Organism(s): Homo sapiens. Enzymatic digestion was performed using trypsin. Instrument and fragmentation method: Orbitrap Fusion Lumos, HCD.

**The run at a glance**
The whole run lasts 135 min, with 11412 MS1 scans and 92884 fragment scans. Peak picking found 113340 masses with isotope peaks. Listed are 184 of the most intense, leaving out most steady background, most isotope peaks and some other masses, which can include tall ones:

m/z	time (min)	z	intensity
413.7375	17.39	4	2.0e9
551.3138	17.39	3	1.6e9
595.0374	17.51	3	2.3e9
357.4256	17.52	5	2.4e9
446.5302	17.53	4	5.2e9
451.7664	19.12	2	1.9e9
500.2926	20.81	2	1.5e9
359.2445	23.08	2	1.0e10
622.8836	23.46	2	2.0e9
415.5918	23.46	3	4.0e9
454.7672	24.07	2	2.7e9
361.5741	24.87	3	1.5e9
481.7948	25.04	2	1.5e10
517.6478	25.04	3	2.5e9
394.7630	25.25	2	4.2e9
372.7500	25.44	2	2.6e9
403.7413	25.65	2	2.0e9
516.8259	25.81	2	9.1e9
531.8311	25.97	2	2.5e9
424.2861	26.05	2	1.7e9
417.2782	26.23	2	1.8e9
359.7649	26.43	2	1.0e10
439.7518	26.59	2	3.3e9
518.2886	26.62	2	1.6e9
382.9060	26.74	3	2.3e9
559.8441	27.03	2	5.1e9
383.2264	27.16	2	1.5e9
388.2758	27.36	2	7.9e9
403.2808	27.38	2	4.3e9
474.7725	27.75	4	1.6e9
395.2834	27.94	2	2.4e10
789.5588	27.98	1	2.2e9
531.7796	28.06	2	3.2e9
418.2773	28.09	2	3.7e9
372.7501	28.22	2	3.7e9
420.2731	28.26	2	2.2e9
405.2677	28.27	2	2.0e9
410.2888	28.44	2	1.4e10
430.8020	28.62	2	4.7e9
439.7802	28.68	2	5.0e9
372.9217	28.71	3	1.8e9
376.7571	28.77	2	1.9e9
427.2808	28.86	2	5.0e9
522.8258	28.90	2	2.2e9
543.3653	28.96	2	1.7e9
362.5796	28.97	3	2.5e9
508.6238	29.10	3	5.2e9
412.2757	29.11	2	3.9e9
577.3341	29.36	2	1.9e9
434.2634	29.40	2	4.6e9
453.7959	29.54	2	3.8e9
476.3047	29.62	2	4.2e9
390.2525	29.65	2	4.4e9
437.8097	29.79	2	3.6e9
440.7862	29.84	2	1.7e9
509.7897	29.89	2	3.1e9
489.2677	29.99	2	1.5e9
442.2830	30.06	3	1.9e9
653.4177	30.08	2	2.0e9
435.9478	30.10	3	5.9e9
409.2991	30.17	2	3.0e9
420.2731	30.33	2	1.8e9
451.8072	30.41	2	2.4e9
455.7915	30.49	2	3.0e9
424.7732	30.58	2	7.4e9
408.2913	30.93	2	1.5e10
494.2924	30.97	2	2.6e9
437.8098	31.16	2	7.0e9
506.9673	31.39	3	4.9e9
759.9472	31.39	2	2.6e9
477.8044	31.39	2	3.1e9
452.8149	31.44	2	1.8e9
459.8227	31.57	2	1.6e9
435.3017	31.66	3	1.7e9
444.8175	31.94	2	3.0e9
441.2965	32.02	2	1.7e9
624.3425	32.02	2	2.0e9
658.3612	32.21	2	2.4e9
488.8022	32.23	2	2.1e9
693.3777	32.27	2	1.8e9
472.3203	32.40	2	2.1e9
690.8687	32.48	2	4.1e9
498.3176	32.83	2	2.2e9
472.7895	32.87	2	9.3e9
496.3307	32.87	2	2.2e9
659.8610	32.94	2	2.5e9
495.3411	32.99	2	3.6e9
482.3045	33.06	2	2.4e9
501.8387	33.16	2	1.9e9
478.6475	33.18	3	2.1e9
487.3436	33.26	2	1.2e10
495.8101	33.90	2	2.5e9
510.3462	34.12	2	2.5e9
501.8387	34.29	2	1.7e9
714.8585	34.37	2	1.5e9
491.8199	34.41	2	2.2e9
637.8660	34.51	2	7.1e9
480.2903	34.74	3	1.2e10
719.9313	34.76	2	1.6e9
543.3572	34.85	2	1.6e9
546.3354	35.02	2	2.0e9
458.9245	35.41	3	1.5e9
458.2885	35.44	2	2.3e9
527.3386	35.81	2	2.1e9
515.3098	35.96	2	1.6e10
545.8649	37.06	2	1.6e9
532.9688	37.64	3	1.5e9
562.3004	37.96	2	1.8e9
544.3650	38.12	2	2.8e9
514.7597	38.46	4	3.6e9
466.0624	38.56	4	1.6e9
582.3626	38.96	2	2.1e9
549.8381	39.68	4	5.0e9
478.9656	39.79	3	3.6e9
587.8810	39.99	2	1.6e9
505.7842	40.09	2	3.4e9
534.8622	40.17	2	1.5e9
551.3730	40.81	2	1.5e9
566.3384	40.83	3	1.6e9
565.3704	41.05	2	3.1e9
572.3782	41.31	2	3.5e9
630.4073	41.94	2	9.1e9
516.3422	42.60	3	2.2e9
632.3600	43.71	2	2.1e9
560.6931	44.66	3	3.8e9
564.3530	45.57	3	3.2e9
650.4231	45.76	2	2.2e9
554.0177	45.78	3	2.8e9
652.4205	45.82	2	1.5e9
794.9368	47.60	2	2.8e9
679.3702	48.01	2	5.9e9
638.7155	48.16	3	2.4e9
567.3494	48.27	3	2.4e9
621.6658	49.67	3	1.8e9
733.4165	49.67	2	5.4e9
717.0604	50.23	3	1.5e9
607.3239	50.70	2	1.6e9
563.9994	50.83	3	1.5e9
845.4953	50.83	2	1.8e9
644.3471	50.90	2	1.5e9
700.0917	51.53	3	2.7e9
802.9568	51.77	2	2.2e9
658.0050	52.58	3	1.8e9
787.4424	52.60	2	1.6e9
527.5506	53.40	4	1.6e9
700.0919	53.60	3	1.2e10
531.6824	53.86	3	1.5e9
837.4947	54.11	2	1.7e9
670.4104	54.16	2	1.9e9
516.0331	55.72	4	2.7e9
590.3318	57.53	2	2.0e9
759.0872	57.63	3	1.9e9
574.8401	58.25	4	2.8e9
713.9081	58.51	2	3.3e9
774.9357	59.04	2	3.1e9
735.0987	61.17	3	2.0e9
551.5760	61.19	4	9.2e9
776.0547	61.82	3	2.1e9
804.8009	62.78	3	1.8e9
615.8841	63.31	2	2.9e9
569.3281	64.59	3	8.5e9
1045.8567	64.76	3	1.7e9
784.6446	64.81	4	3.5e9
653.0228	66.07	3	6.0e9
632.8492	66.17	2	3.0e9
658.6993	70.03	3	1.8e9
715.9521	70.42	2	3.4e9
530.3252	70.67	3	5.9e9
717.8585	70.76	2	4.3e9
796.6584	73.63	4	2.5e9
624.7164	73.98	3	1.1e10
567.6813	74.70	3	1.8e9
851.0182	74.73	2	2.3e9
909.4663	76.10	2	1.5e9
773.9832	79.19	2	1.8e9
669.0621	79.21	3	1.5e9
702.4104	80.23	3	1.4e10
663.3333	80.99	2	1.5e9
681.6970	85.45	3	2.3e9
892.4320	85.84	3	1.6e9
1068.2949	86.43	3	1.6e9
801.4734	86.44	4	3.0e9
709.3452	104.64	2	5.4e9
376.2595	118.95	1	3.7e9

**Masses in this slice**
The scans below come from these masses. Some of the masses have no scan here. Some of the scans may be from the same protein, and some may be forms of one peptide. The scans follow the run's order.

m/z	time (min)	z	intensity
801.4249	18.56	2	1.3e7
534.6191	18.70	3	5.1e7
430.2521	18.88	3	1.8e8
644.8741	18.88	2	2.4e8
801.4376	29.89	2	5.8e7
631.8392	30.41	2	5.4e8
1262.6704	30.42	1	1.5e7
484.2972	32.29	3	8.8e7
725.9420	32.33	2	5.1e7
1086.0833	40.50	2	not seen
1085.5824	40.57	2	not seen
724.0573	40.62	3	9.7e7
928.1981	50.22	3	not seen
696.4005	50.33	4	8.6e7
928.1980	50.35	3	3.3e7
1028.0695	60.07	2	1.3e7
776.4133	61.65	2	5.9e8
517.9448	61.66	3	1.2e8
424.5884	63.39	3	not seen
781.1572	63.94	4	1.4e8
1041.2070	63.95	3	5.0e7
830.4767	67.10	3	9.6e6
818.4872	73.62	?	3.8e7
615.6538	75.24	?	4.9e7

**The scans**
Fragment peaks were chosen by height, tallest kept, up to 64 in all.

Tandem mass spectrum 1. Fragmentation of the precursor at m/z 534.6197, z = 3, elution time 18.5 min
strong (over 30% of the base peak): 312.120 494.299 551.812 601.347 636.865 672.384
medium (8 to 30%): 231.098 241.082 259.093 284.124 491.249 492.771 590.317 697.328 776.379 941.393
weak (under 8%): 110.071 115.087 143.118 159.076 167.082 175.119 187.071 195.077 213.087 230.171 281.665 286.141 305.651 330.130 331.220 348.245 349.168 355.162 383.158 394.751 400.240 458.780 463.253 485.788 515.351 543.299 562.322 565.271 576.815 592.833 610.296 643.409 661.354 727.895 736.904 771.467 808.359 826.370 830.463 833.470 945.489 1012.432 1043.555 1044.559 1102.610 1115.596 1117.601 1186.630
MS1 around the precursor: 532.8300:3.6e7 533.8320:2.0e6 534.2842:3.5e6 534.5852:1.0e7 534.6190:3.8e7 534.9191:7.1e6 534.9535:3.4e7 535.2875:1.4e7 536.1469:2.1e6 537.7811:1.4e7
Annotation: 175.119 y1 +R | 394.751 y4^2 +QQK[TMT6plex] | 458.780 y5^2 +Q | 494.299 y6^2 +A | 1102.610 y7 +D | 551.812 y7^2 | 601.347 y8^2 +V | 636.865 y9^2 +A | 672.384 y10^2 +A | 736.904 y11^2 +E | 259.093 b2 +EE | 330.130 b3 +A | 515.351 y2-NH3 | 643.409 y3-NH3 | 771.467 y4-NH3 | 485.788 y6-NH3^2 | 543.299 y7-NH3^2 | 592.833 y8-NH3^2 | 727.895 y11-H2O^2 | 241.082 b2-H2O | 312.120 b3-H2O | 383.158 b4-H2O | 231.098 a2 | 159.076 int(DA-CO) | 187.071 int(DA) | 286.141 int(AVD) | 230.171 cleaved tag
Possible identities:
* EEAAVDAQQQK[TMT6plex]R, probability 99%
Protein: Plectin (PLEC, Q15149)

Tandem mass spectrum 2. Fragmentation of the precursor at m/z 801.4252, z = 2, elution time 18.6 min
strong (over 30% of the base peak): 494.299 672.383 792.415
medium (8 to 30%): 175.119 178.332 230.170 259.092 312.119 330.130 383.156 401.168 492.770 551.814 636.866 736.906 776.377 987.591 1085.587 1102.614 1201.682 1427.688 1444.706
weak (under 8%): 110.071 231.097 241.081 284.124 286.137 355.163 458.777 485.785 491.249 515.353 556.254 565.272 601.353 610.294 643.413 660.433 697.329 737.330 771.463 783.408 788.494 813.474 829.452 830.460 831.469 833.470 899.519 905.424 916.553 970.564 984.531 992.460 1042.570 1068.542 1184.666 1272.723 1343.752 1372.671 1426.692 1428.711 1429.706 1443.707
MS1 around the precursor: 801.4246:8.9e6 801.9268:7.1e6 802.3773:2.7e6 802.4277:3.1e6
Same neutral mass as scan 1, in a different charge state and at about the same time. Recurring here: that scan's y1, y6^2, y7, y7^2, y8^2, y9^2, y10^2 and y11^2.
Annotation: 175.119 y1 +R | 660.433 y3 +QK[TMT6plex] | 788.494 y4 +Q | 916.553 y5 +Q | 987.591 y6 +A | 494.299 y6^2 | 1102.614 y7 +D | 551.814 y7^2 | 1201.682 y8 +V | 601.353 y8^2 | 1272.723 y9 +A | 636.866 y9^2 | 1343.752 y10 +A | 672.383 y10^2 | 736.906 y11^2 +E | 259.092 b2 +EE | 330.130 b3 +A | 401.168 b4 +A | 515.353 y2-NH3 | 643.413 y3-NH3 | 771.463 y4-NH3 | 899.519 y5-NH3 | 970.564 y6-NH3 | 485.785 y6-NH3^2 | 1085.587 y7-NH3 | 1184.666 y8-NH3 | 241.081 b2-H2O | 312.119 b3-H2O | 383.156 b4-H2O | 231.097 a2 | 792.415 precursor-H2O^2 | 230.170 cleaved tag
Possible identities:
* EEAAVDAQQQK[TMT6plex]R, probability 99%
Protein: Plectin (PLEC, Q15149)

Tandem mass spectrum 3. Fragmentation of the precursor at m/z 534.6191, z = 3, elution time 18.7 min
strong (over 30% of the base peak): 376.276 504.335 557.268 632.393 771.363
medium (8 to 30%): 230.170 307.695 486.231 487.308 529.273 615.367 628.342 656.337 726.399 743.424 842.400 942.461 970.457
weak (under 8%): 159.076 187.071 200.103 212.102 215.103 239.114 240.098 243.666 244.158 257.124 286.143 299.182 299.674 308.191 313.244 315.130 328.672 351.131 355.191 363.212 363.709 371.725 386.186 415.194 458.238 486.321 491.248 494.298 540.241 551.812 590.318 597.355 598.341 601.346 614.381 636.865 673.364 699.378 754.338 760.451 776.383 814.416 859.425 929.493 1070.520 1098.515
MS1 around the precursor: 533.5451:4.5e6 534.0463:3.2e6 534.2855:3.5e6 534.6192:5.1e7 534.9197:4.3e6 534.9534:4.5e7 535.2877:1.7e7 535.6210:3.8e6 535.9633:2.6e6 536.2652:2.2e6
Annotation: 376.276 y1 +K[TMT6plex] | 504.335 y2 +Q | 632.393 y3 +Q | 760.451 y4 +Q | 415.194 b3 +REE | 486.231 b4 +A | 557.268 b5 +A | 656.337 b6 +V | 328.672 b6^2 | 771.363 b7 +D | 386.186 b7^2 | 842.400 b8 +A | 970.457 b9 +Q | 1098.515 b10 +Q | 486.321 y2-H2O | 487.308 y2-NH3 | 244.158 y2-NH3^2 | 614.381 y3-H2O | 615.367 y3-NH3 | 308.191 y3-NH3^2 | 743.424 y4-NH3 | 929.493 y6-NH3 | 540.241 b5-NH3 | 754.338 b7-NH3 | 458.238 a4 | 529.273 a5 | 628.342 a6 | 942.461 a9 | 1070.520 a10 | 159.076 int(DA-CO) | 187.071 int(DA) | 200.103 int(AQ) | 215.103 int(VD) | 257.124 int(QQ) | 315.130 int(DAQ) | 230.170 cleaved tag
Possible identities:
* REEAAVDAQQQK[TMT6plex], probability 99%
Protein: Plectin (PLEC, Q15149)

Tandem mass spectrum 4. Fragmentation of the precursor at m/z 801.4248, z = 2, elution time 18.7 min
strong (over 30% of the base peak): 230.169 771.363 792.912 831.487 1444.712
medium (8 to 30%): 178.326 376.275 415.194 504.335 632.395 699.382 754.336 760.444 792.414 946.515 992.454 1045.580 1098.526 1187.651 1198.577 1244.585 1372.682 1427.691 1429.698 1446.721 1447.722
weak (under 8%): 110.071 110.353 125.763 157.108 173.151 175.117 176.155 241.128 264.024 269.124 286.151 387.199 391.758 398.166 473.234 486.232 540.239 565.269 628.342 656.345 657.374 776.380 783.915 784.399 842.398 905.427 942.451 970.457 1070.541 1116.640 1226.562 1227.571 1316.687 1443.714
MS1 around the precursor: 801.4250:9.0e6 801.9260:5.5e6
Same neutral mass as scan 3, at another charge and at about the same time. The peaks in common include that scan's b7, b8, b9, b10, y1, y2, y3 and y4.
Annotation: 376.275 y1 +K[TMT6plex] | 504.335 y2 +Q | 632.395 y3 +Q | 760.444 y4 +Q | 831.487 y5 +A | 946.515 y6 +D | 1045.580 y7 +V | 1116.640 y8 +A | 1187.651 y9 +A | 1316.687 y10 +E | 286.151 b2 +RE | 415.194 b3 +E | 486.232 b4 +A | 656.345 b6 +AV | 771.363 b7 +D | 842.398 b8 +A | 970.457 b9 +Q | 1098.526 b10 +Q | 1226.562 b11 +Q | 269.124 b2-NH3 | 398.166 b3-NH3 | 540.239 b5-NH3 | 754.336 b7-NH3 | 387.199 a3 | 628.342 a6 | 1198.577 a11 | 792.414 precursor-H2O^2 | 792.912 precursor-NH3^2 | 230.169 cleaved tag | 1227.571 b11 13C
Possible identities:
* REEAAVDAQQQK[TMT6plex], probability 99%
Protein: Plectin (PLEC, Q15149)

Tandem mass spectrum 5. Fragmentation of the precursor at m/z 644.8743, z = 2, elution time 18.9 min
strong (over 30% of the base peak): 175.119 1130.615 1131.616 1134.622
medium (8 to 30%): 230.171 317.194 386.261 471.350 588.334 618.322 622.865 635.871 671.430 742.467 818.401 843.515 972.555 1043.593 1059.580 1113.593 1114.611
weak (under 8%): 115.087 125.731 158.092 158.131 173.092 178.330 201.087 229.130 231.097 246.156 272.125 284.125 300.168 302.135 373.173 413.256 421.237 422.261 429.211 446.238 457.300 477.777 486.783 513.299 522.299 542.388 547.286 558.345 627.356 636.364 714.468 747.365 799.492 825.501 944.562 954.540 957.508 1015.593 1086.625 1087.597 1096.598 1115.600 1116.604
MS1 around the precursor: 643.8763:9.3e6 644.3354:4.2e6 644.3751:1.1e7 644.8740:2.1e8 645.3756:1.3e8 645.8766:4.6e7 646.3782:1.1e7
Annotation: 175.119 y1 +R | 246.156 y2 +A | 317.194 y3 +A | 446.238 y4 +E | 547.286 y5 +T | 618.322 y6 +A | 747.365 y7 +E | 818.401 y8 +A | 588.334 y9^2 +K[TMT6plex] | 471.350 b2 +LK[TMT6plex] | 542.388 b3 +A | 671.430 b4 +E | 742.467 b5 +A | 843.515 b6 +T | 422.261 b6^2 | 972.555 b7 +E | 486.783 b7^2 | 1043.593 b8 +A | 522.299 b8^2 | 158.092 y1-NH3 | 229.130 y2-NH3 | 300.168 y3-NH3 | 429.211 y4-NH3 | 825.501 b6-H2O | 413.256 b6-H2O^2 | 954.540 b7-H2O | 477.777 b7-H2O^2 | 513.299 b8-H2O^2 | 714.468 a5 | 944.562 a7 | 1015.593 a8 | 635.871 precursor-H2O^2 | 636.364 precursor-NH3^2 | 173.092 int(AT) | 201.087 int(AE) | 231.097 int(TE) | 272.125 int(AEA) | 284.125 int(EAT-H2O) | 302.135 int(EAT) | 373.173 int(AEAT) | 558.345 int(K[TMT6plex]AE) | 230.171 cleaved tag
Possible identities:
* LK[TMT6plex]AEATEAAR, probability 99%
Protein: Plectin (PLEC, Q15149)

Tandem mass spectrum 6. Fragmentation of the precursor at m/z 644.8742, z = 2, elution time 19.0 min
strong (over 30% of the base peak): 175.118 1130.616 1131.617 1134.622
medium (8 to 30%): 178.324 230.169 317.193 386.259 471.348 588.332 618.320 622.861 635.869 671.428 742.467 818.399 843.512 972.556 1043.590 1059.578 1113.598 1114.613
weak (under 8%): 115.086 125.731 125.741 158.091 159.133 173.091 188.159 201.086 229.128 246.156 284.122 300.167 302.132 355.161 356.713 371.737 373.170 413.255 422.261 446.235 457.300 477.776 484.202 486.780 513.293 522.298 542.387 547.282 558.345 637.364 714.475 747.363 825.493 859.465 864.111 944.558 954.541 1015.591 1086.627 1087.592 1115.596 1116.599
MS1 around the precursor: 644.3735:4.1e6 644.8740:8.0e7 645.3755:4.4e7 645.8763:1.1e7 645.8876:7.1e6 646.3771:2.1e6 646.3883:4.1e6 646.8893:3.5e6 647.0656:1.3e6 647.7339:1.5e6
Same precursor as scan 5 and at about the same time. Recurring here: scan 5's y2, y3, y4, y5, y6, y7, y8 and y9^2.
Annotation: 175.118 y1 +R | 246.156 y2 +A | 317.193 y3 +A | 446.235 y4 +E | 547.282 y5 +T | 618.320 y6 +A | 747.363 y7 +E | 818.399 y8 +A | 588.332 y9^2 +K[TMT6plex] | 471.348 b2 +LK[TMT6plex] | 542.387 b3 +A | 671.428 b4 +E | 742.467 b5 +A | 371.737 b5^2 | 843.512 b6 +T | 422.261 b6^2 | 972.556 b7 +E | 486.780 b7^2 | 1043.590 b8 +A | 522.298 b8^2 | 158.091 y1-NH3 | 229.128 y2-NH3 | 300.167 y3-NH3 | 413.255 b6-H2O^2 | 954.541 b7-H2O | 477.776 b7-H2O^2 | 513.293 b8-H2O^2 | 714.475 a5 | 944.558 a7 | 1015.591 a8 | 635.869 precursor-H2O^2 | 173.091 int(AT) | 201.086 int(AE) | 284.122 int(EAT-H2O) | 302.132 int(EAT) | 373.170 int(AEAT) | 558.345 int(K[TMT6plex]AE) | 230.169 cleaved tag
Possible identities:
* LK[TMT6plex]AEATEAAR, probability 99%
Protein: Plectin (PLEC, Q15149)

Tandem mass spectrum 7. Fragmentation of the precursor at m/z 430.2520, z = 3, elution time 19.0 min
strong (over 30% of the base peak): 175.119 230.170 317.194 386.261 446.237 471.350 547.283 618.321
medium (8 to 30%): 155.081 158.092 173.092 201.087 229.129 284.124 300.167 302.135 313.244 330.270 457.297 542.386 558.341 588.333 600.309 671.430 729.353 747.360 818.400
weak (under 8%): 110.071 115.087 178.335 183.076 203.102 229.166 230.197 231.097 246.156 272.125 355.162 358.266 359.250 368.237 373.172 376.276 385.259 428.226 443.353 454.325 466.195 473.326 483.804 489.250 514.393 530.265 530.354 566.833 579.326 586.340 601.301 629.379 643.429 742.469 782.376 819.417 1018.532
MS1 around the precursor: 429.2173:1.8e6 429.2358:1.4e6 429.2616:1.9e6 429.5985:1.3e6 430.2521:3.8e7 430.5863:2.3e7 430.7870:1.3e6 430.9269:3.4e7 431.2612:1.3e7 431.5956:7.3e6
The same neutral mass as scan 5, in a different charge state and at about the same time. Recurring here: scan 5's y2, y3, y4, y5, y6, y7, y8 and y9^2.
Annotation: 175.119 y1 +R | 246.156 y2 +A | 317.194 y3 +A | 446.237 y4 +E | 547.283 y5 +T | 618.321 y6 +A | 747.360 y7 +E | 818.400 y8 +A | 588.333 y9^2 +K[TMT6plex] | 471.350 b2 +LK[TMT6plex] | 542.386 b3 +A | 671.430 b4 +E | 742.469 b5 +A | 158.092 y1-NH3 | 229.129 y2-NH3 | 300.167 y3-NH3 | 428.226 y4-H2O | 600.309 y6-H2O | 729.353 y7-H2O | 579.326 y9-H2O^2 | 454.325 b2-NH3 | 443.353 a2 | 514.393 a3 | 643.429 a4 | 155.081 int(AT-H2O) | 173.092 int(AT) | 183.076 int(AE-H2O) | 201.087 int(AE) | 203.102 int(TE-CO) | 231.097 int(TE) | 272.125 int(AEA) | 284.124 int(EAT-H2O) | 302.135 int(EAT) | 373.172 int(AEAT) | 558.341 int(K[TMT6plex]AE) | 629.379 int(K[TMT6plex]AEA) | 230.170 cleaved tag
Possible identities:
* LK[TMT6plex]AEATEAAR, probability 99%
Protein: Plectin (PLEC, Q15149)

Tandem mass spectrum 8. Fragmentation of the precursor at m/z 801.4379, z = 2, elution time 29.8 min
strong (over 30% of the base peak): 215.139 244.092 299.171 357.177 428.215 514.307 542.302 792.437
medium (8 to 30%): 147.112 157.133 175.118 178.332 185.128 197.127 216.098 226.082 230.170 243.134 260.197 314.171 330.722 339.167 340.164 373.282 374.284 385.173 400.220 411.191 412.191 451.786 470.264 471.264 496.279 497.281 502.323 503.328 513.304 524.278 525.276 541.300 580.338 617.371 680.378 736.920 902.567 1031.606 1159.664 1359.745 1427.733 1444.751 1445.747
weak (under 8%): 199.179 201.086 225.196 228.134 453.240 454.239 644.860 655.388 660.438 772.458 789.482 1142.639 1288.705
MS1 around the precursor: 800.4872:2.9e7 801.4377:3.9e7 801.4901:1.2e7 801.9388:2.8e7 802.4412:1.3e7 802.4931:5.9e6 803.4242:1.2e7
Annotation: 175.118 y1 +R | 660.438 y3 +K[TMT6plex]Q | 789.482 y4 +E | 902.567 y5 +L | 451.786 y5^2 | 1031.606 y6 +E | 1159.664 y7 +Q | 580.338 y7^2 | 1288.705 y8 +E | 644.860 y8^2 | 1359.745 y9 +A | 680.378 y9^2 | 736.920 y10^2 +L | 243.134 b2 +EL | 314.171 b3 +A | 772.458 y4-NH3 | 1142.639 y7-NH3 | 215.139 a2 | 792.437 precursor-H2O^2 | 230.170 cleaved tag
Possible identities:
* ELAEQELEK[TMT6plex]QR, probability 99%
Protein: Plectin (PLEC, Q15149)

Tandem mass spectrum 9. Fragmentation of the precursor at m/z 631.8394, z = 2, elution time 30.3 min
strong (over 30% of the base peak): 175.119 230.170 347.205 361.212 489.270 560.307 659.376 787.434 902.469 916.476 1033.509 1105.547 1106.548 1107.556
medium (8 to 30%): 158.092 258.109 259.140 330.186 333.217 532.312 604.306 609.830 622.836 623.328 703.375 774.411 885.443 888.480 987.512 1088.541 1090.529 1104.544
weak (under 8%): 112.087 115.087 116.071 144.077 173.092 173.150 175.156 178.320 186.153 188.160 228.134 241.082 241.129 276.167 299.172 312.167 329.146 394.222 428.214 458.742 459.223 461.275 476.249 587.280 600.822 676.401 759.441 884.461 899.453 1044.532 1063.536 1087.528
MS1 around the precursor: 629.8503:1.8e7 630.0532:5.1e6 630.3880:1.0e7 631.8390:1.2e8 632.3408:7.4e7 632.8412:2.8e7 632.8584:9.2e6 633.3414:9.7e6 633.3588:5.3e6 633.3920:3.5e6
Annotation: 175.119 y1 +R | 276.167 y2 +T | 347.205 y3 +A | 476.249 y4 +E | 604.306 y5 +Q | 703.375 y6 +V | 774.411 y7 +A | 902.469 y8 +Q | 361.212 b1 +[TMT6plex]-M | 489.270 b2 +Q | 560.307 b3 +A | 659.376 b4 +V | 787.434 b5 +Q | 916.476 b6 +E | 987.512 b7 +A | 158.092 y1-NH3 | 259.140 y2-NH3 | 459.223 y4-NH3 | 587.280 y5-NH3 | 884.461 y8-H2O | 885.443 y8-NH3 | 899.453 b6-NH3 | 333.217 a1 | 461.275 a2 | 532.312 a3 | 759.441 a5 | 888.480 a6 | 622.836 precursor-H2O^2 | 623.328 precursor-NH3^2 | 173.092 int(AT) | 228.134 int(VQ) | 258.109 int(QE) | 299.172 int(QAV) | 329.146 int(QEA) | 428.214 int(AVQE) | 112.087 R-NH3 immonium | 230.170 cleaved tag
Possible identities:
* [TMT6plex]-MQAVQEATR, probability 99%
Protein: Plectin (PLEC, Q15149)

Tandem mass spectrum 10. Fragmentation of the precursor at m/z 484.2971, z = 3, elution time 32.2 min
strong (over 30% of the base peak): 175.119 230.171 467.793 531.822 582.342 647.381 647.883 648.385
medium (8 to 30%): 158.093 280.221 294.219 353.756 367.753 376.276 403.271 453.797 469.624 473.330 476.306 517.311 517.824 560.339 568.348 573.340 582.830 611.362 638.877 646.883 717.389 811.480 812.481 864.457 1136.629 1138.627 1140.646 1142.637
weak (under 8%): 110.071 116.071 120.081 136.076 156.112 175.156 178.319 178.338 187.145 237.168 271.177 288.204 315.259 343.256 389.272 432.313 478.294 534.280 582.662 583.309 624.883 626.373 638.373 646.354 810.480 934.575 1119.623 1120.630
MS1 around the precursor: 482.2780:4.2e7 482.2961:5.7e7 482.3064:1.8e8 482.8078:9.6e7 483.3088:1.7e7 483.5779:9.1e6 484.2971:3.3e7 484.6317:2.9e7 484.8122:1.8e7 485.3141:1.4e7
Annotation: 175.119 y1 +R | 288.204 y2 +L | 517.311 y4 +QT | 646.354 y5 +E | 717.389 y6 +A | 864.457 y7 +F | 294.219 b1^2 +[TMT6plex]-K[TMT6plex] | 367.753 b2^2 +F | 403.271 b3^2 +A | 934.575 b4 +E | 467.793 b4^2 | 531.822 b5^2 +Q | 582.342 b6^2 +T | 158.093 y1-NH3 | 271.177 y2-NH3 | 573.340 b6-H2O^2 | 478.294 precursor-H2O^3 | 120.081 F immonium | 230.171 cleaved tag
Possible identities:
* [TMT6plex]-K[TMT6plex]FAEQTLR, probability 99%
Protein: Plectin (PLEC, Q15149)

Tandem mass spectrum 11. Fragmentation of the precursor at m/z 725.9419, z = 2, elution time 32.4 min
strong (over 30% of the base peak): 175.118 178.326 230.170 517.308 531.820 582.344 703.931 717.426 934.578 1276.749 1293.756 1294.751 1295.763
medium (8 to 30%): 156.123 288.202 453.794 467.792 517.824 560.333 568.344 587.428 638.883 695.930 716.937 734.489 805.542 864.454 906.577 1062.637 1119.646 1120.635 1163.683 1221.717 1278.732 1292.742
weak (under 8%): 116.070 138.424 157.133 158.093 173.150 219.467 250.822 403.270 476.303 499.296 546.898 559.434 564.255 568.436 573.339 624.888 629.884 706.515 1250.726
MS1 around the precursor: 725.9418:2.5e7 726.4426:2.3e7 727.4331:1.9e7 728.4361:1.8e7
Same neutral mass as scan 10, in a different charge state and at about the same time. The peaks in common include that scan's b4, b4^2, b5^2, b6^2, y1, y2, y4 and y7.
Annotation: 175.118 y1 +R | 288.202 y2 +L | 517.308 y4 +QT | 864.454 y7 +FAE | 587.428 b1 +[TMT6plex]-K[TMT6plex] | 734.489 b2 +F | 805.542 b3 +A | 934.578 b4 +E | 467.792 b4^2 | 1062.637 b5 +Q | 531.820 b5^2 | 1163.683 b6 +T | 582.344 b6^2 | 1276.749 b7 +L | 638.883 b7^2 | 158.093 y1-NH3 | 499.296 y4-H2O | 573.339 b6-H2O^2 | 629.884 b7-H2O^2 | 559.434 a1 | 906.577 a4 | 716.937 precursor-H2O^2 | 717.426 precursor-NH3^2 | 230.170 cleaved tag
Possible identities:
* [TMT6plex]-K[TMT6plex]FAEQTLR, probability 99%
Protein: Plectin (PLEC, Q15149)

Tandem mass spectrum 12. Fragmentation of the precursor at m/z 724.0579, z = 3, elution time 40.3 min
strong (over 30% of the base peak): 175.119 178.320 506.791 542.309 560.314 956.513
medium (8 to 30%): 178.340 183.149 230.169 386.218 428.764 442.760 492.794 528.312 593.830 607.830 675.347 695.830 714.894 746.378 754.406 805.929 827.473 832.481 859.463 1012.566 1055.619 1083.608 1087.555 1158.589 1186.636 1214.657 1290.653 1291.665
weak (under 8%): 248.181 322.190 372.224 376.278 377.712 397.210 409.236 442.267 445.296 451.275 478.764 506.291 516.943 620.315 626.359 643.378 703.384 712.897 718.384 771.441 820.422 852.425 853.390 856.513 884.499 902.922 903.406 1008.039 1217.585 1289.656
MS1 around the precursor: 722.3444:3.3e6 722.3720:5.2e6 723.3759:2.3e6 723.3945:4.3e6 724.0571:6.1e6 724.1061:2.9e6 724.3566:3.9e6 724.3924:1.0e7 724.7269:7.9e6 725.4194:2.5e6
Annotation: 175.119 y1 +R | 560.314 y5 | 675.347 y6 +D | 746.378 y7 +A | 859.463 y8 +L | 956.513 y9 +P | 478.764 y9^2 | 1087.555 y10 +M | 1158.589 y11 +A | 643.378 b3 +[TMT6plex]-RQE | 322.190 b3^2 | 386.218 b4^2 +Q | 442.760 b5^2 +I | 1012.566 b6 +Q | 506.791 b6^2 | 1083.608 b7 +A | 542.309 b7^2 | 1214.657 b8 +M | 607.830 b8^2 | 712.897 b10^2 +PL | 805.929 b12^2 +AD | 754.406 b4-NH3 | 1055.619 a7 | 718.384 precursor-NH3^3 | 397.210 int(PLAD) | 230.169 cleaved tag
Possible identities:
* [TMT6plex]-RQEQIQAMPLADSQAVR, probability 99%
Protein: Plectin (PLEC, Q15149)

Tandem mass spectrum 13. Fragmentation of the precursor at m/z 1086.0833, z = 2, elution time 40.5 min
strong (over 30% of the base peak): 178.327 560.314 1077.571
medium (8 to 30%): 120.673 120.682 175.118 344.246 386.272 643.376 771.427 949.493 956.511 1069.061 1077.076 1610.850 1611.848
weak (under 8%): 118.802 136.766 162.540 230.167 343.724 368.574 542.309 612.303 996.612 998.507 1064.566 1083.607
Annotation: 175.118 y1 +R | 560.314 y5 | 956.511 y9 | 386.272 b1 +[TMT6plex]-R | 643.376 b3 +QE | 771.427 b4 +Q | 1083.607 b7 +IQA | 1610.850 b12 | 542.309 y5-H2O | 1077.076 precursor-NH3^2 | 1077.571 precursor-NH3^2 13C | 1611.848 b12 13C
Possible identities:
* [TMT6plex]-RQEQIQAMPLADSQAVR picked at isotope +1, probability 90%
Protein: Plectin (PLEC, Q15149)

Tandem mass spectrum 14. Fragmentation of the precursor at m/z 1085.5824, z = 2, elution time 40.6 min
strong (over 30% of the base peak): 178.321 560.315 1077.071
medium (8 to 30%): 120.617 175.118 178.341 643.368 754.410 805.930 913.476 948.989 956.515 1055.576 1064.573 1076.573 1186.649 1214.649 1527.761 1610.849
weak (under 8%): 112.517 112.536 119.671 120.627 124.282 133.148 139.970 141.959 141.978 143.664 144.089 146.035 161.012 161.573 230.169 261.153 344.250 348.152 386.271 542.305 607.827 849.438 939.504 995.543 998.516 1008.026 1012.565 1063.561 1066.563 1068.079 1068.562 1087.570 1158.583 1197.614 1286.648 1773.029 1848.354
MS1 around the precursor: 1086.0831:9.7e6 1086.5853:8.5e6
The same neutral mass as scan 12, at another charge and at about the same time. The peaks in common include scan 12's b8, b8^2, b12^2, y1, y5, y9, y10 and y11.
Annotation: 175.118 y1 +R | 560.315 y5 | 956.515 y9 | 1087.570 y10 +M | 1158.583 y11 +A | 1286.648 y12 +Q | 386.271 b1 +[TMT6plex]-R | 643.368 b3 +QE | 1012.565 b6 +QIQ | 1214.649 b8 +AM | 607.827 b8^2 | 1610.849 b12 | 805.930 b12^2 | 849.438 b13^2 +S | 913.476 b14^2 +Q | 948.989 b15^2 +A | 998.516 b16^2 +V | 542.305 y5-H2O | 939.504 y9-NH3 | 754.410 b4-NH3 | 995.543 b6-NH3 | 1197.614 b8-NH3 | 1186.649 a8 | 1076.573 precursor-H2O^2 | 1077.071 precursor-NH3^2 | 230.169 cleaved tag
Possible identities:
* [TMT6plex]-RQEQIQAMPLADSQAVR, probability 99%
Protein: Plectin (PLEC, Q15149)

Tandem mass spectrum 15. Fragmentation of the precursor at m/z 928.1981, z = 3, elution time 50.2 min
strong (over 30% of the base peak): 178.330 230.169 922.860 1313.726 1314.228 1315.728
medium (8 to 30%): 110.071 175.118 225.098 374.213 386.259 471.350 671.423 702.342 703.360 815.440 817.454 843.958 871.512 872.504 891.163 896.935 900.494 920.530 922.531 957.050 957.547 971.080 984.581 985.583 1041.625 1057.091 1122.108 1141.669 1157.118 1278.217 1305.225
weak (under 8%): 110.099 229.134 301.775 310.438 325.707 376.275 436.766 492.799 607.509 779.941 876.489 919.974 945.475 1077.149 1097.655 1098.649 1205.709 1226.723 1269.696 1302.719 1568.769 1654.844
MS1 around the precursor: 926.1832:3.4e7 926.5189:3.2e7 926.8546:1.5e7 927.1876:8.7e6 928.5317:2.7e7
Annotation: 175.118 y1 +R | 374.213 y3 +QA | 702.342 y6 +AQE | 815.440 y7 +L | 471.350 b2 +LK[TMT6plex] | 671.423 b4 +AE | 871.512 b6 +AE | 984.581 b7 +L | 492.799 b7^2 | 922.531 precursor-NH3^3 | 230.169 cleaved tag
Possible identities:
* LK[TMT6plex]AEAELLQQQK[TMT6plex]ELAQEQAR, probability 90%
Protein: Plectin (PLEC, Q15149)

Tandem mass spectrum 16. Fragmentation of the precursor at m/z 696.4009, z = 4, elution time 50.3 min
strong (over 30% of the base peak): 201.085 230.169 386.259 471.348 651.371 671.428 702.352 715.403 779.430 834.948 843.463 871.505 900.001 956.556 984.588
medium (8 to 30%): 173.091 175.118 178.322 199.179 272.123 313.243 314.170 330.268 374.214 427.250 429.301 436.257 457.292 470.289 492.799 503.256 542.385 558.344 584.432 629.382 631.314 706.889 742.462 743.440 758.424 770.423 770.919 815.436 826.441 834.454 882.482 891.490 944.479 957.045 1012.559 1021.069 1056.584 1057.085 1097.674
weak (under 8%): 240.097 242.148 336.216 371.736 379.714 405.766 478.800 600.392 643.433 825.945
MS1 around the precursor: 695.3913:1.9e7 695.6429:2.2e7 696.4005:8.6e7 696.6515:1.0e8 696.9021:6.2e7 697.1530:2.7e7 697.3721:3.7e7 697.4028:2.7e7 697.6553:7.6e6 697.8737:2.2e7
Same neutral mass as scan 15, at another charge and at about the same time. Shared peaks include that scan's b4, b6, b7, b7^2, y1, y3, y6 and y7.
Annotation: 175.118 y1 +R | 374.214 y3 +QA | 503.256 y4 +E | 631.314 y5 +Q | 702.352 y6 +A | 815.436 y7 +L | 944.479 y8 +E | 651.371 y9^2 +K[TMT6plex] | 715.403 y10^2 +Q | 779.430 y11^2 +Q | 843.463 y12^2 +Q | 900.001 y13^2 +L | 1021.069 y15^2 +EL | 1056.584 y16^2 +A | 471.348 b2 +LK[TMT6plex] | 542.385 b3 +A | 671.428 b4 +E | 336.216 b4^2 | 742.462 b5 +A | 371.736 b5^2 | 871.505 b6 +E | 436.257 b6^2 | 984.588 b7 +L | 492.799 b7^2 | 1097.674 b8 +L | 706.889 y10-NH3^2 | 770.423 y11-H2O^2 | 770.919 y11-NH3^2 | 834.454 y12-H2O^2 | 834.948 y12-NH3^2 | 891.490 y13-NH3^2 | 1012.559 y15-NH3^2 | 427.250 b6-H2O^2 | 643.433 a4 | 173.091 int(AE-CO) | 201.085 int(AE) | 242.148 int(LQ) | 272.123 int(AEA) | 314.170 int(AEL) | 429.301 int(K[TMT6plex]A) | 558.344 int(K[TMT6plex]AE) | 600.392 int(K[TMT6plex]EL) | 629.382 int(K[TMT6plex]AEA) | 230.169 cleaved tag | 1057.085 y16^2 13C
Possible identities:
* LK[TMT6plex]AEAELLQQQK[TMT6plex]ELAQEQAR, probability 99%
Protein: Plectin (PLEC, Q15149)

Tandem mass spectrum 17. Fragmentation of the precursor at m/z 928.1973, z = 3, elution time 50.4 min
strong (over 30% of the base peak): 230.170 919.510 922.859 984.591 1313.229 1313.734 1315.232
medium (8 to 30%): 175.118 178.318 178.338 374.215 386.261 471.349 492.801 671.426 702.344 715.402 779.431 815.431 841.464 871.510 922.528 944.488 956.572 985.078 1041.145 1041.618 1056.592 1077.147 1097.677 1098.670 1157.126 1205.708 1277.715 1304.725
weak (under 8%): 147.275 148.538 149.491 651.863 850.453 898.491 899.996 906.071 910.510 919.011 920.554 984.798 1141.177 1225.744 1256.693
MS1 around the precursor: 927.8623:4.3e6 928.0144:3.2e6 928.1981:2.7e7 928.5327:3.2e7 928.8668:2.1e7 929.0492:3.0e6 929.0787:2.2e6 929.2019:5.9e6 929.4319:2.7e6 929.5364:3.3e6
The same precursor as scan 15 and at about the same time. Shared peaks include scan 15's b4, b6, b7, b7^2, y1, y3, y6 and y7.
Annotation: 175.118 y1 +R | 374.215 y3 +QA | 702.344 y6 +AQE | 815.431 y7 +L | 944.488 y8 +E | 715.402 y10^2 +QK[TMT6plex] | 779.431 y11^2 +Q | 899.996 y13^2 +LQ | 1056.592 y16^2 +AEL | 471.349 b2 +LK[TMT6plex] | 671.426 b4 +AE | 871.510 b6 +AE | 984.591 b7 +L | 492.801 b7^2 | 1097.677 b8 +L | 1225.744 b9 +Q | 1304.725 b19^2 | 922.528 precursor-NH3^3 | 230.170 cleaved tag | 922.859 precursor-NH3^3 13C
Possible identities:
* LK[TMT6plex]AEAELLQQQK[TMT6plex]ELAQEQAR, probability 99%
Protein: Plectin (PLEC, Q15149)

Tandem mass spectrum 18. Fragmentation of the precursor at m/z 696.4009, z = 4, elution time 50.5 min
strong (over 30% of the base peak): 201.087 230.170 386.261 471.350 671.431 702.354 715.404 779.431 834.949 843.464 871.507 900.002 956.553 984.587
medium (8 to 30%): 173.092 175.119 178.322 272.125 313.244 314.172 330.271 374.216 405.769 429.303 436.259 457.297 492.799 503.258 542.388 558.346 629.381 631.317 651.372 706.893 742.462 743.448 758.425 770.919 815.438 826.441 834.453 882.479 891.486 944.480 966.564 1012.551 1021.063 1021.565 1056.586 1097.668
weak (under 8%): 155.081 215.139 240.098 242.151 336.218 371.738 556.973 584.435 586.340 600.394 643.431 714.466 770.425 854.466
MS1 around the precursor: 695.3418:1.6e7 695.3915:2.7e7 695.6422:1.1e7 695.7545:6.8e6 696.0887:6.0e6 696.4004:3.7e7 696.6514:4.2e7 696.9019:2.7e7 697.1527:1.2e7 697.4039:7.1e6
Same precursor as scan 16 and at about the same time. The peaks in common include that scan's y8, y9^2, y10^2, y11^2, y12^2, y13^2, y15^2 and y16^2.
Annotation: 175.119 y1 +R | 374.216 y3 +QA | 503.258 y4 +E | 631.317 y5 +Q | 702.354 y6 +A | 815.438 y7 +L | 944.480 y8 +E | 651.372 y9^2 +K[TMT6plex] | 715.404 y10^2 +Q | 779.431 y11^2 +Q | 843.464 y12^2 +Q | 900.002 y13^2 +L | 956.553 y14^2 +L | 1021.063 y15^2 +E | 1056.586 y16^2 +A | 471.350 b2 +LK[TMT6plex] | 542.388 b3 +A | 671.431 b4 +E | 336.218 b4^2 | 742.462 b5 +A | 371.738 b5^2 | 871.507 b6 +E | 436.259 b6^2 | 984.587 b7 +L | 492.799 b7^2 | 1097.668 b8 +L | 706.893 y10-NH3^2 | 770.425 y11-H2O^2 | 770.919 y11-NH3^2 | 834.453 y12-H2O^2 | 834.949 y12-NH3^2 | 891.486 y13-NH3^2 | 1012.551 y15-NH3^2 | 643.431 a4 | 173.092 int(AE-CO) | 201.087 int(AE) | 242.151 int(LQ) | 272.125 int(AEA) | 314.172 int(AEL) | 429.303 int(K[TMT6plex]A) | 558.346 int(K[TMT6plex]AE) | 600.394 int(K[TMT6plex]EL) | 629.381 int(K[TMT6plex]AEA) | 230.170 cleaved tag | 1021.565 y15^2 13C
Possible identities:
* LK[TMT6plex]AEAELLQQQK[TMT6plex]ELAQEQAR, probability 99%
Protein: Plectin (PLEC, Q15149)

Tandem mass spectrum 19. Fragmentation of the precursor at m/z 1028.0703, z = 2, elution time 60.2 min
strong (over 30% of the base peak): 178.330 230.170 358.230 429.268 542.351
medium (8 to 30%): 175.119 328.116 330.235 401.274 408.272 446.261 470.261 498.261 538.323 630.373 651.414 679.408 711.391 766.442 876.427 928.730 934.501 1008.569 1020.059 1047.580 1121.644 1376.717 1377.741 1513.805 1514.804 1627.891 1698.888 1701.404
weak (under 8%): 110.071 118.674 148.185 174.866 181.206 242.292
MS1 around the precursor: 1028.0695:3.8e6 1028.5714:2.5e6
Annotation: 175.119 y1 +R | 934.501 y7 | 1047.580 y8 +L | 1376.717 y11 +SLE | 1513.805 y12 +H | 358.230 b1 +[TMT6plex]-Q | 429.268 b2 +A | 542.351 b3 +L | 679.408 b4 +H | 766.442 b5 +S | 1008.569 b7 +LE | 1121.644 b8 +L | 711.391 b10^2 +HY | 330.235 a1 | 401.274 a2 | 651.414 a4 | 110.071 H immonium | 230.170 cleaved tag
Possible identities:
* [TMT6plex]-QALHSLELHYQAFLR, probability 99%
Protein: Plectin (PLEC, Q15149)

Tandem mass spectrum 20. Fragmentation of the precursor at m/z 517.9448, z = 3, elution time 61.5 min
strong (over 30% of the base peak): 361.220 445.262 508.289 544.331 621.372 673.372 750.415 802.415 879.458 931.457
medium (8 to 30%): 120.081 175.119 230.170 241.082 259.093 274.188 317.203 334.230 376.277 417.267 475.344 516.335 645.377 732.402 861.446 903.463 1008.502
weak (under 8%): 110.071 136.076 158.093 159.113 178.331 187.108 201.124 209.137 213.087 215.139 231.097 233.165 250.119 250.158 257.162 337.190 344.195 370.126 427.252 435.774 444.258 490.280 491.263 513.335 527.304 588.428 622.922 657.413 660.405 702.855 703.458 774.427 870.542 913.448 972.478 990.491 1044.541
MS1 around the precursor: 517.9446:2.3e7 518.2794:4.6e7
Annotation: 175.119 y1 +R | 274.188 y2 +V | 361.220 y3 +S | 508.289 y4 +F | 621.372 y5 +L | 750.415 y6 +E | 879.458 y7 +E | 1008.502 y8 +E | 317.203 b1 +[TMT6plex]-S | 445.262 b2 +Q | 544.331 b3 +V | 673.372 b4 +E | 802.415 b5 +E | 931.457 b6 +E | 1044.541 b7 +L | 158.093 y1-NH3 | 257.162 y2-NH3 | 344.195 y3-NH3 | 490.280 y4-H2O | 491.263 y4-NH3 | 732.402 y6-H2O | 861.446 y7-H2O | 990.491 y8-H2O | 427.252 b2-H2O | 527.304 b3-NH3 | 913.448 b6-H2O | 417.267 a2 | 516.335 a3 | 645.377 a4 | 903.463 a6 | 159.113 int(SV-CO) | 187.108 int(SV) | 231.097 int(EE-CO) | 241.082 int(EE-H2O) | 259.093 int(EE) | 120.081 F immonium | 230.170 cleaved tag
Possible identities:
* [TMT6plex]-SQVEEELFSVR, probability 99%
Protein: Plectin (PLEC, Q15149)

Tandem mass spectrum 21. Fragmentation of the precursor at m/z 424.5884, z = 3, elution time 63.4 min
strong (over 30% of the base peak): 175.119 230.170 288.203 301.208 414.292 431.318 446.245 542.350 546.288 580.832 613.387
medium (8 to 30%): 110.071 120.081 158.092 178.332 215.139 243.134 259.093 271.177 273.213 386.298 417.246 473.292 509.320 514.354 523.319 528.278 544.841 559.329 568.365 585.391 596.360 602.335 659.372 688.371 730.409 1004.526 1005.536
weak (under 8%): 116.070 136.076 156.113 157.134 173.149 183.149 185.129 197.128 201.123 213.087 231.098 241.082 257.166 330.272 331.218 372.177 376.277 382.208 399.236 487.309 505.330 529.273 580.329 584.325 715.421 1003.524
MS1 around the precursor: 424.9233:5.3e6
Annotation: 175.119 y1 +R | 288.203 y2 +L | 417.246 y3 +E | 546.288 y4 +E | 659.372 y5 +L | 730.409 y6 +A | 301.208 b1 +[TMT6plex]-A | 414.292 b2 +L | 542.350 b3 +Q | 613.387 b4 +A | 158.092 y1-NH3 | 271.177 y2-NH3 | 399.236 y3-H2O | 528.278 y4-H2O | 596.360 b4-NH3 | 273.213 a1 | 386.298 a2 | 514.354 a3 | 585.391 a4 | 157.134 int(AL-CO) | 185.129 int(AL) | 215.139 int(LE-CO) | 231.098 int(EE-CO) | 241.082 int(EE-H2O) | 243.134 int(LE) | 259.093 int(EE) | 372.177 int(LEE) | 230.170 cleaved tag
Possible identities:
* [TMT6plex]-ALQALEELR, probability 99%
Protein: Plectin (PLEC, Q15149)

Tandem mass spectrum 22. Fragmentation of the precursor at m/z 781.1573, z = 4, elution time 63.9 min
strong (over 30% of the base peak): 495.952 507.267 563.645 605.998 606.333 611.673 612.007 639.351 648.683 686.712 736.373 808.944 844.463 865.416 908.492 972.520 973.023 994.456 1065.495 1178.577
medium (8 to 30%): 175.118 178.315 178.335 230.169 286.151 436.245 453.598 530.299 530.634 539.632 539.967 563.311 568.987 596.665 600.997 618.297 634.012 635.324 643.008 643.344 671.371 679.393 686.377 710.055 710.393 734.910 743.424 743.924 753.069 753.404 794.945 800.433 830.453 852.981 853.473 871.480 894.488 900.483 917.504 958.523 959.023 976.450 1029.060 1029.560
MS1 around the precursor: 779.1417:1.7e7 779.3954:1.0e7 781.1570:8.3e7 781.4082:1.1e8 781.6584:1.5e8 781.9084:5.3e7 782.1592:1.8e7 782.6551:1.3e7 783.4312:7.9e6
Annotation: 175.118 y1 +R | 507.267 y4 +GFQ | 635.324 y5 +Q | 736.373 y6 +T | 865.416 y7 +E | 994.456 y8 +E | 1065.495 y9 +A | 1178.577 y10 +L | 871.480 b5 | 436.245 b5^2 | 679.393 b7^2 +K[TMT6plex]E | 743.424 b8^2 +Q | 495.952 b8^3 | 808.944 b9^2 +M | 539.632 b9^3 | 844.463 b10^2 +A | 563.311 b10^3 | 908.492 b11^2 +Q | 605.998 b11^3 | 972.520 b12^2 +Q | 648.683 b12^3 | 1029.060 b13^2 +L | 686.377 b13^3 | 710.055 b14^3 +A | 753.069 b15^3 +E | 286.151 y2-NH3 | 618.297 y5-NH3 | 976.450 y8-H2O | 853.473 b5-H2O | 734.910 b8-NH3^2 | 800.433 b9-NH3^2 | 230.169 cleaved tag | 539.967 b9^3 13C | 563.645 b10^3 13C | 606.333 b11^3 13C | 686.712 b13^3 13C | 710.393 b14^3 13C | 743.924 b8^2 13C | 753.404 b15^3 13C | 973.023 b12^2 13C | 1029.560 b13^2 13C
Possible identities:
* [TMT6plex]-RLQEDK[TMT6plex]EQMAQQLAEETQGFQR, probability 99%
Protein: Plectin (PLEC, Q15149)

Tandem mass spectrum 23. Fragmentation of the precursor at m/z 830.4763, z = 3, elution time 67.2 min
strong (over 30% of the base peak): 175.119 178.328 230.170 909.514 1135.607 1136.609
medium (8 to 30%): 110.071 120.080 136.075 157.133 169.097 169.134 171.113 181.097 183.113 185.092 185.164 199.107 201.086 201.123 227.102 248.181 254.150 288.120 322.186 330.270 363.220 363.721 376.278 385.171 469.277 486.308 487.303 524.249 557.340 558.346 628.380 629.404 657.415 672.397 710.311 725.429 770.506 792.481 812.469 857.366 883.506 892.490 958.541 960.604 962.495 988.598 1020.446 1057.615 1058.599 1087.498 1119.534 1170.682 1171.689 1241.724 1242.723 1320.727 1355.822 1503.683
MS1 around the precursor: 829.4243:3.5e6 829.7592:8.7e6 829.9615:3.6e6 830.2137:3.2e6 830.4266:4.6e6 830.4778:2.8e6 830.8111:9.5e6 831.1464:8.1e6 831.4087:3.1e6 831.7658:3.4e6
Annotation: 175.119 y1 +R | 486.308 y4 +PTL | 557.340 y5 +A | 628.380 y6 +A | 725.429 y7 +P | 363.220 y7^2 | 812.469 y8 +S | 909.514 y9 +P | 1135.607 y11 +PE | 201.123 b2 +LS | 958.541 b7 | 1057.615 b8 +V | 1170.682 b9 +L | 1241.724 b10 +A | 469.277 y4-NH3 | 892.490 y9-NH3 | 183.113 b2-H2O | 254.150 b3-H2O | 288.120 int(SAE) | 558.346 int(AEK[TMT6plex]) | 657.415 int(AEK[TMT6plex]V) | 230.170 cleaved tag | 1136.609 y11 13C | 1242.723 b10 13C
Possible identities:
* LSAEAEK[TMT6plex]VLALPEPSPAAPTLR, probability 99%
Protein: Plectin (PLEC, Q15149)

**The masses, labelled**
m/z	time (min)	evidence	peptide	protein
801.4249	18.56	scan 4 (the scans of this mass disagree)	REEAAVDAQQQK[TMT6plex]	PLEC
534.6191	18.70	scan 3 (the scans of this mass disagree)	REEAAVDAQQQK[TMT6plex]	PLEC
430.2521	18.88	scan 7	LK[TMT6plex]AEATEAAR	PLEC
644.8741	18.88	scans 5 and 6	LK[TMT6plex]AEATEAAR	PLEC
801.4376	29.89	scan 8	ELAEQELEK[TMT6plex]QR	PLEC
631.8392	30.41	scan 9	[TMT6plex]-MQAVQEATR	PLEC
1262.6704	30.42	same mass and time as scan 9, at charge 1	[TMT6plex]-MQAVQEATR	PLEC
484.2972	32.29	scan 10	[TMT6plex]-K[TMT6plex]FAEQTLR	PLEC
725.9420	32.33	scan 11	[TMT6plex]-K[TMT6plex]FAEQTLR	PLEC
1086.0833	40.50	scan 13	[TMT6plex]-RQEQIQAMPLADSQAVR picked at isotope +1	PLEC
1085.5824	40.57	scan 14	[TMT6plex]-RQEQIQAMPLADSQAVR	PLEC
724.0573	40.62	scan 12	[TMT6plex]-RQEQIQAMPLADSQAVR	PLEC
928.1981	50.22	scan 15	LK[TMT6plex]AEAELLQQQK[TMT6plex]ELAQEQAR	PLEC
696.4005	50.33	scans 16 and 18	LK[TMT6plex]AEAELLQQQK[TMT6plex]ELAQEQAR	PLEC
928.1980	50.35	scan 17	LK[TMT6plex]AEAELLQQQK[TMT6plex]ELAQEQAR	PLEC
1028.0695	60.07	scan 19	[TMT6plex]-QALHSLELHYQAFLR	PLEC
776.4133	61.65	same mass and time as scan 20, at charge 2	[TMT6plex]-SQVEEELFSVR	PLEC
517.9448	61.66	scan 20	[TMT6plex]-SQVEEELFSVR	PLEC
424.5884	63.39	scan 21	[TMT6plex]-ALQALEELR	PLEC
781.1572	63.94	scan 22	[TMT6plex]-RLQEDK[TMT6plex]EQMAQQLAEETQGFQR	PLEC
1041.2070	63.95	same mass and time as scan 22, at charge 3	[TMT6plex]-RLQEDK[TMT6plex]EQMAQQLAEETQGFQR	PLEC
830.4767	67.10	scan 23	LSAEAEK[TMT6plex]VLALPEPSPAAPTLR	PLEC
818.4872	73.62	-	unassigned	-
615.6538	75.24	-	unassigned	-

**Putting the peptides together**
- Scans 1, 2, 3, 4, 5, 6, 7, 8, 9, 10, 11, 12, 13, 14, 15, 16, 17, 18, 19, 20, 21, 22 and 23: 13 peptides of Plectin (PLEC, Q15149). These scans cover residues 1061-1075, 1180-1201, 1366-1382, 1541-1553, 1671-1679, 1825-1835, 2309-2316, 2349-2358, 2361-2371 and 2453-2503 of its 4684 residues.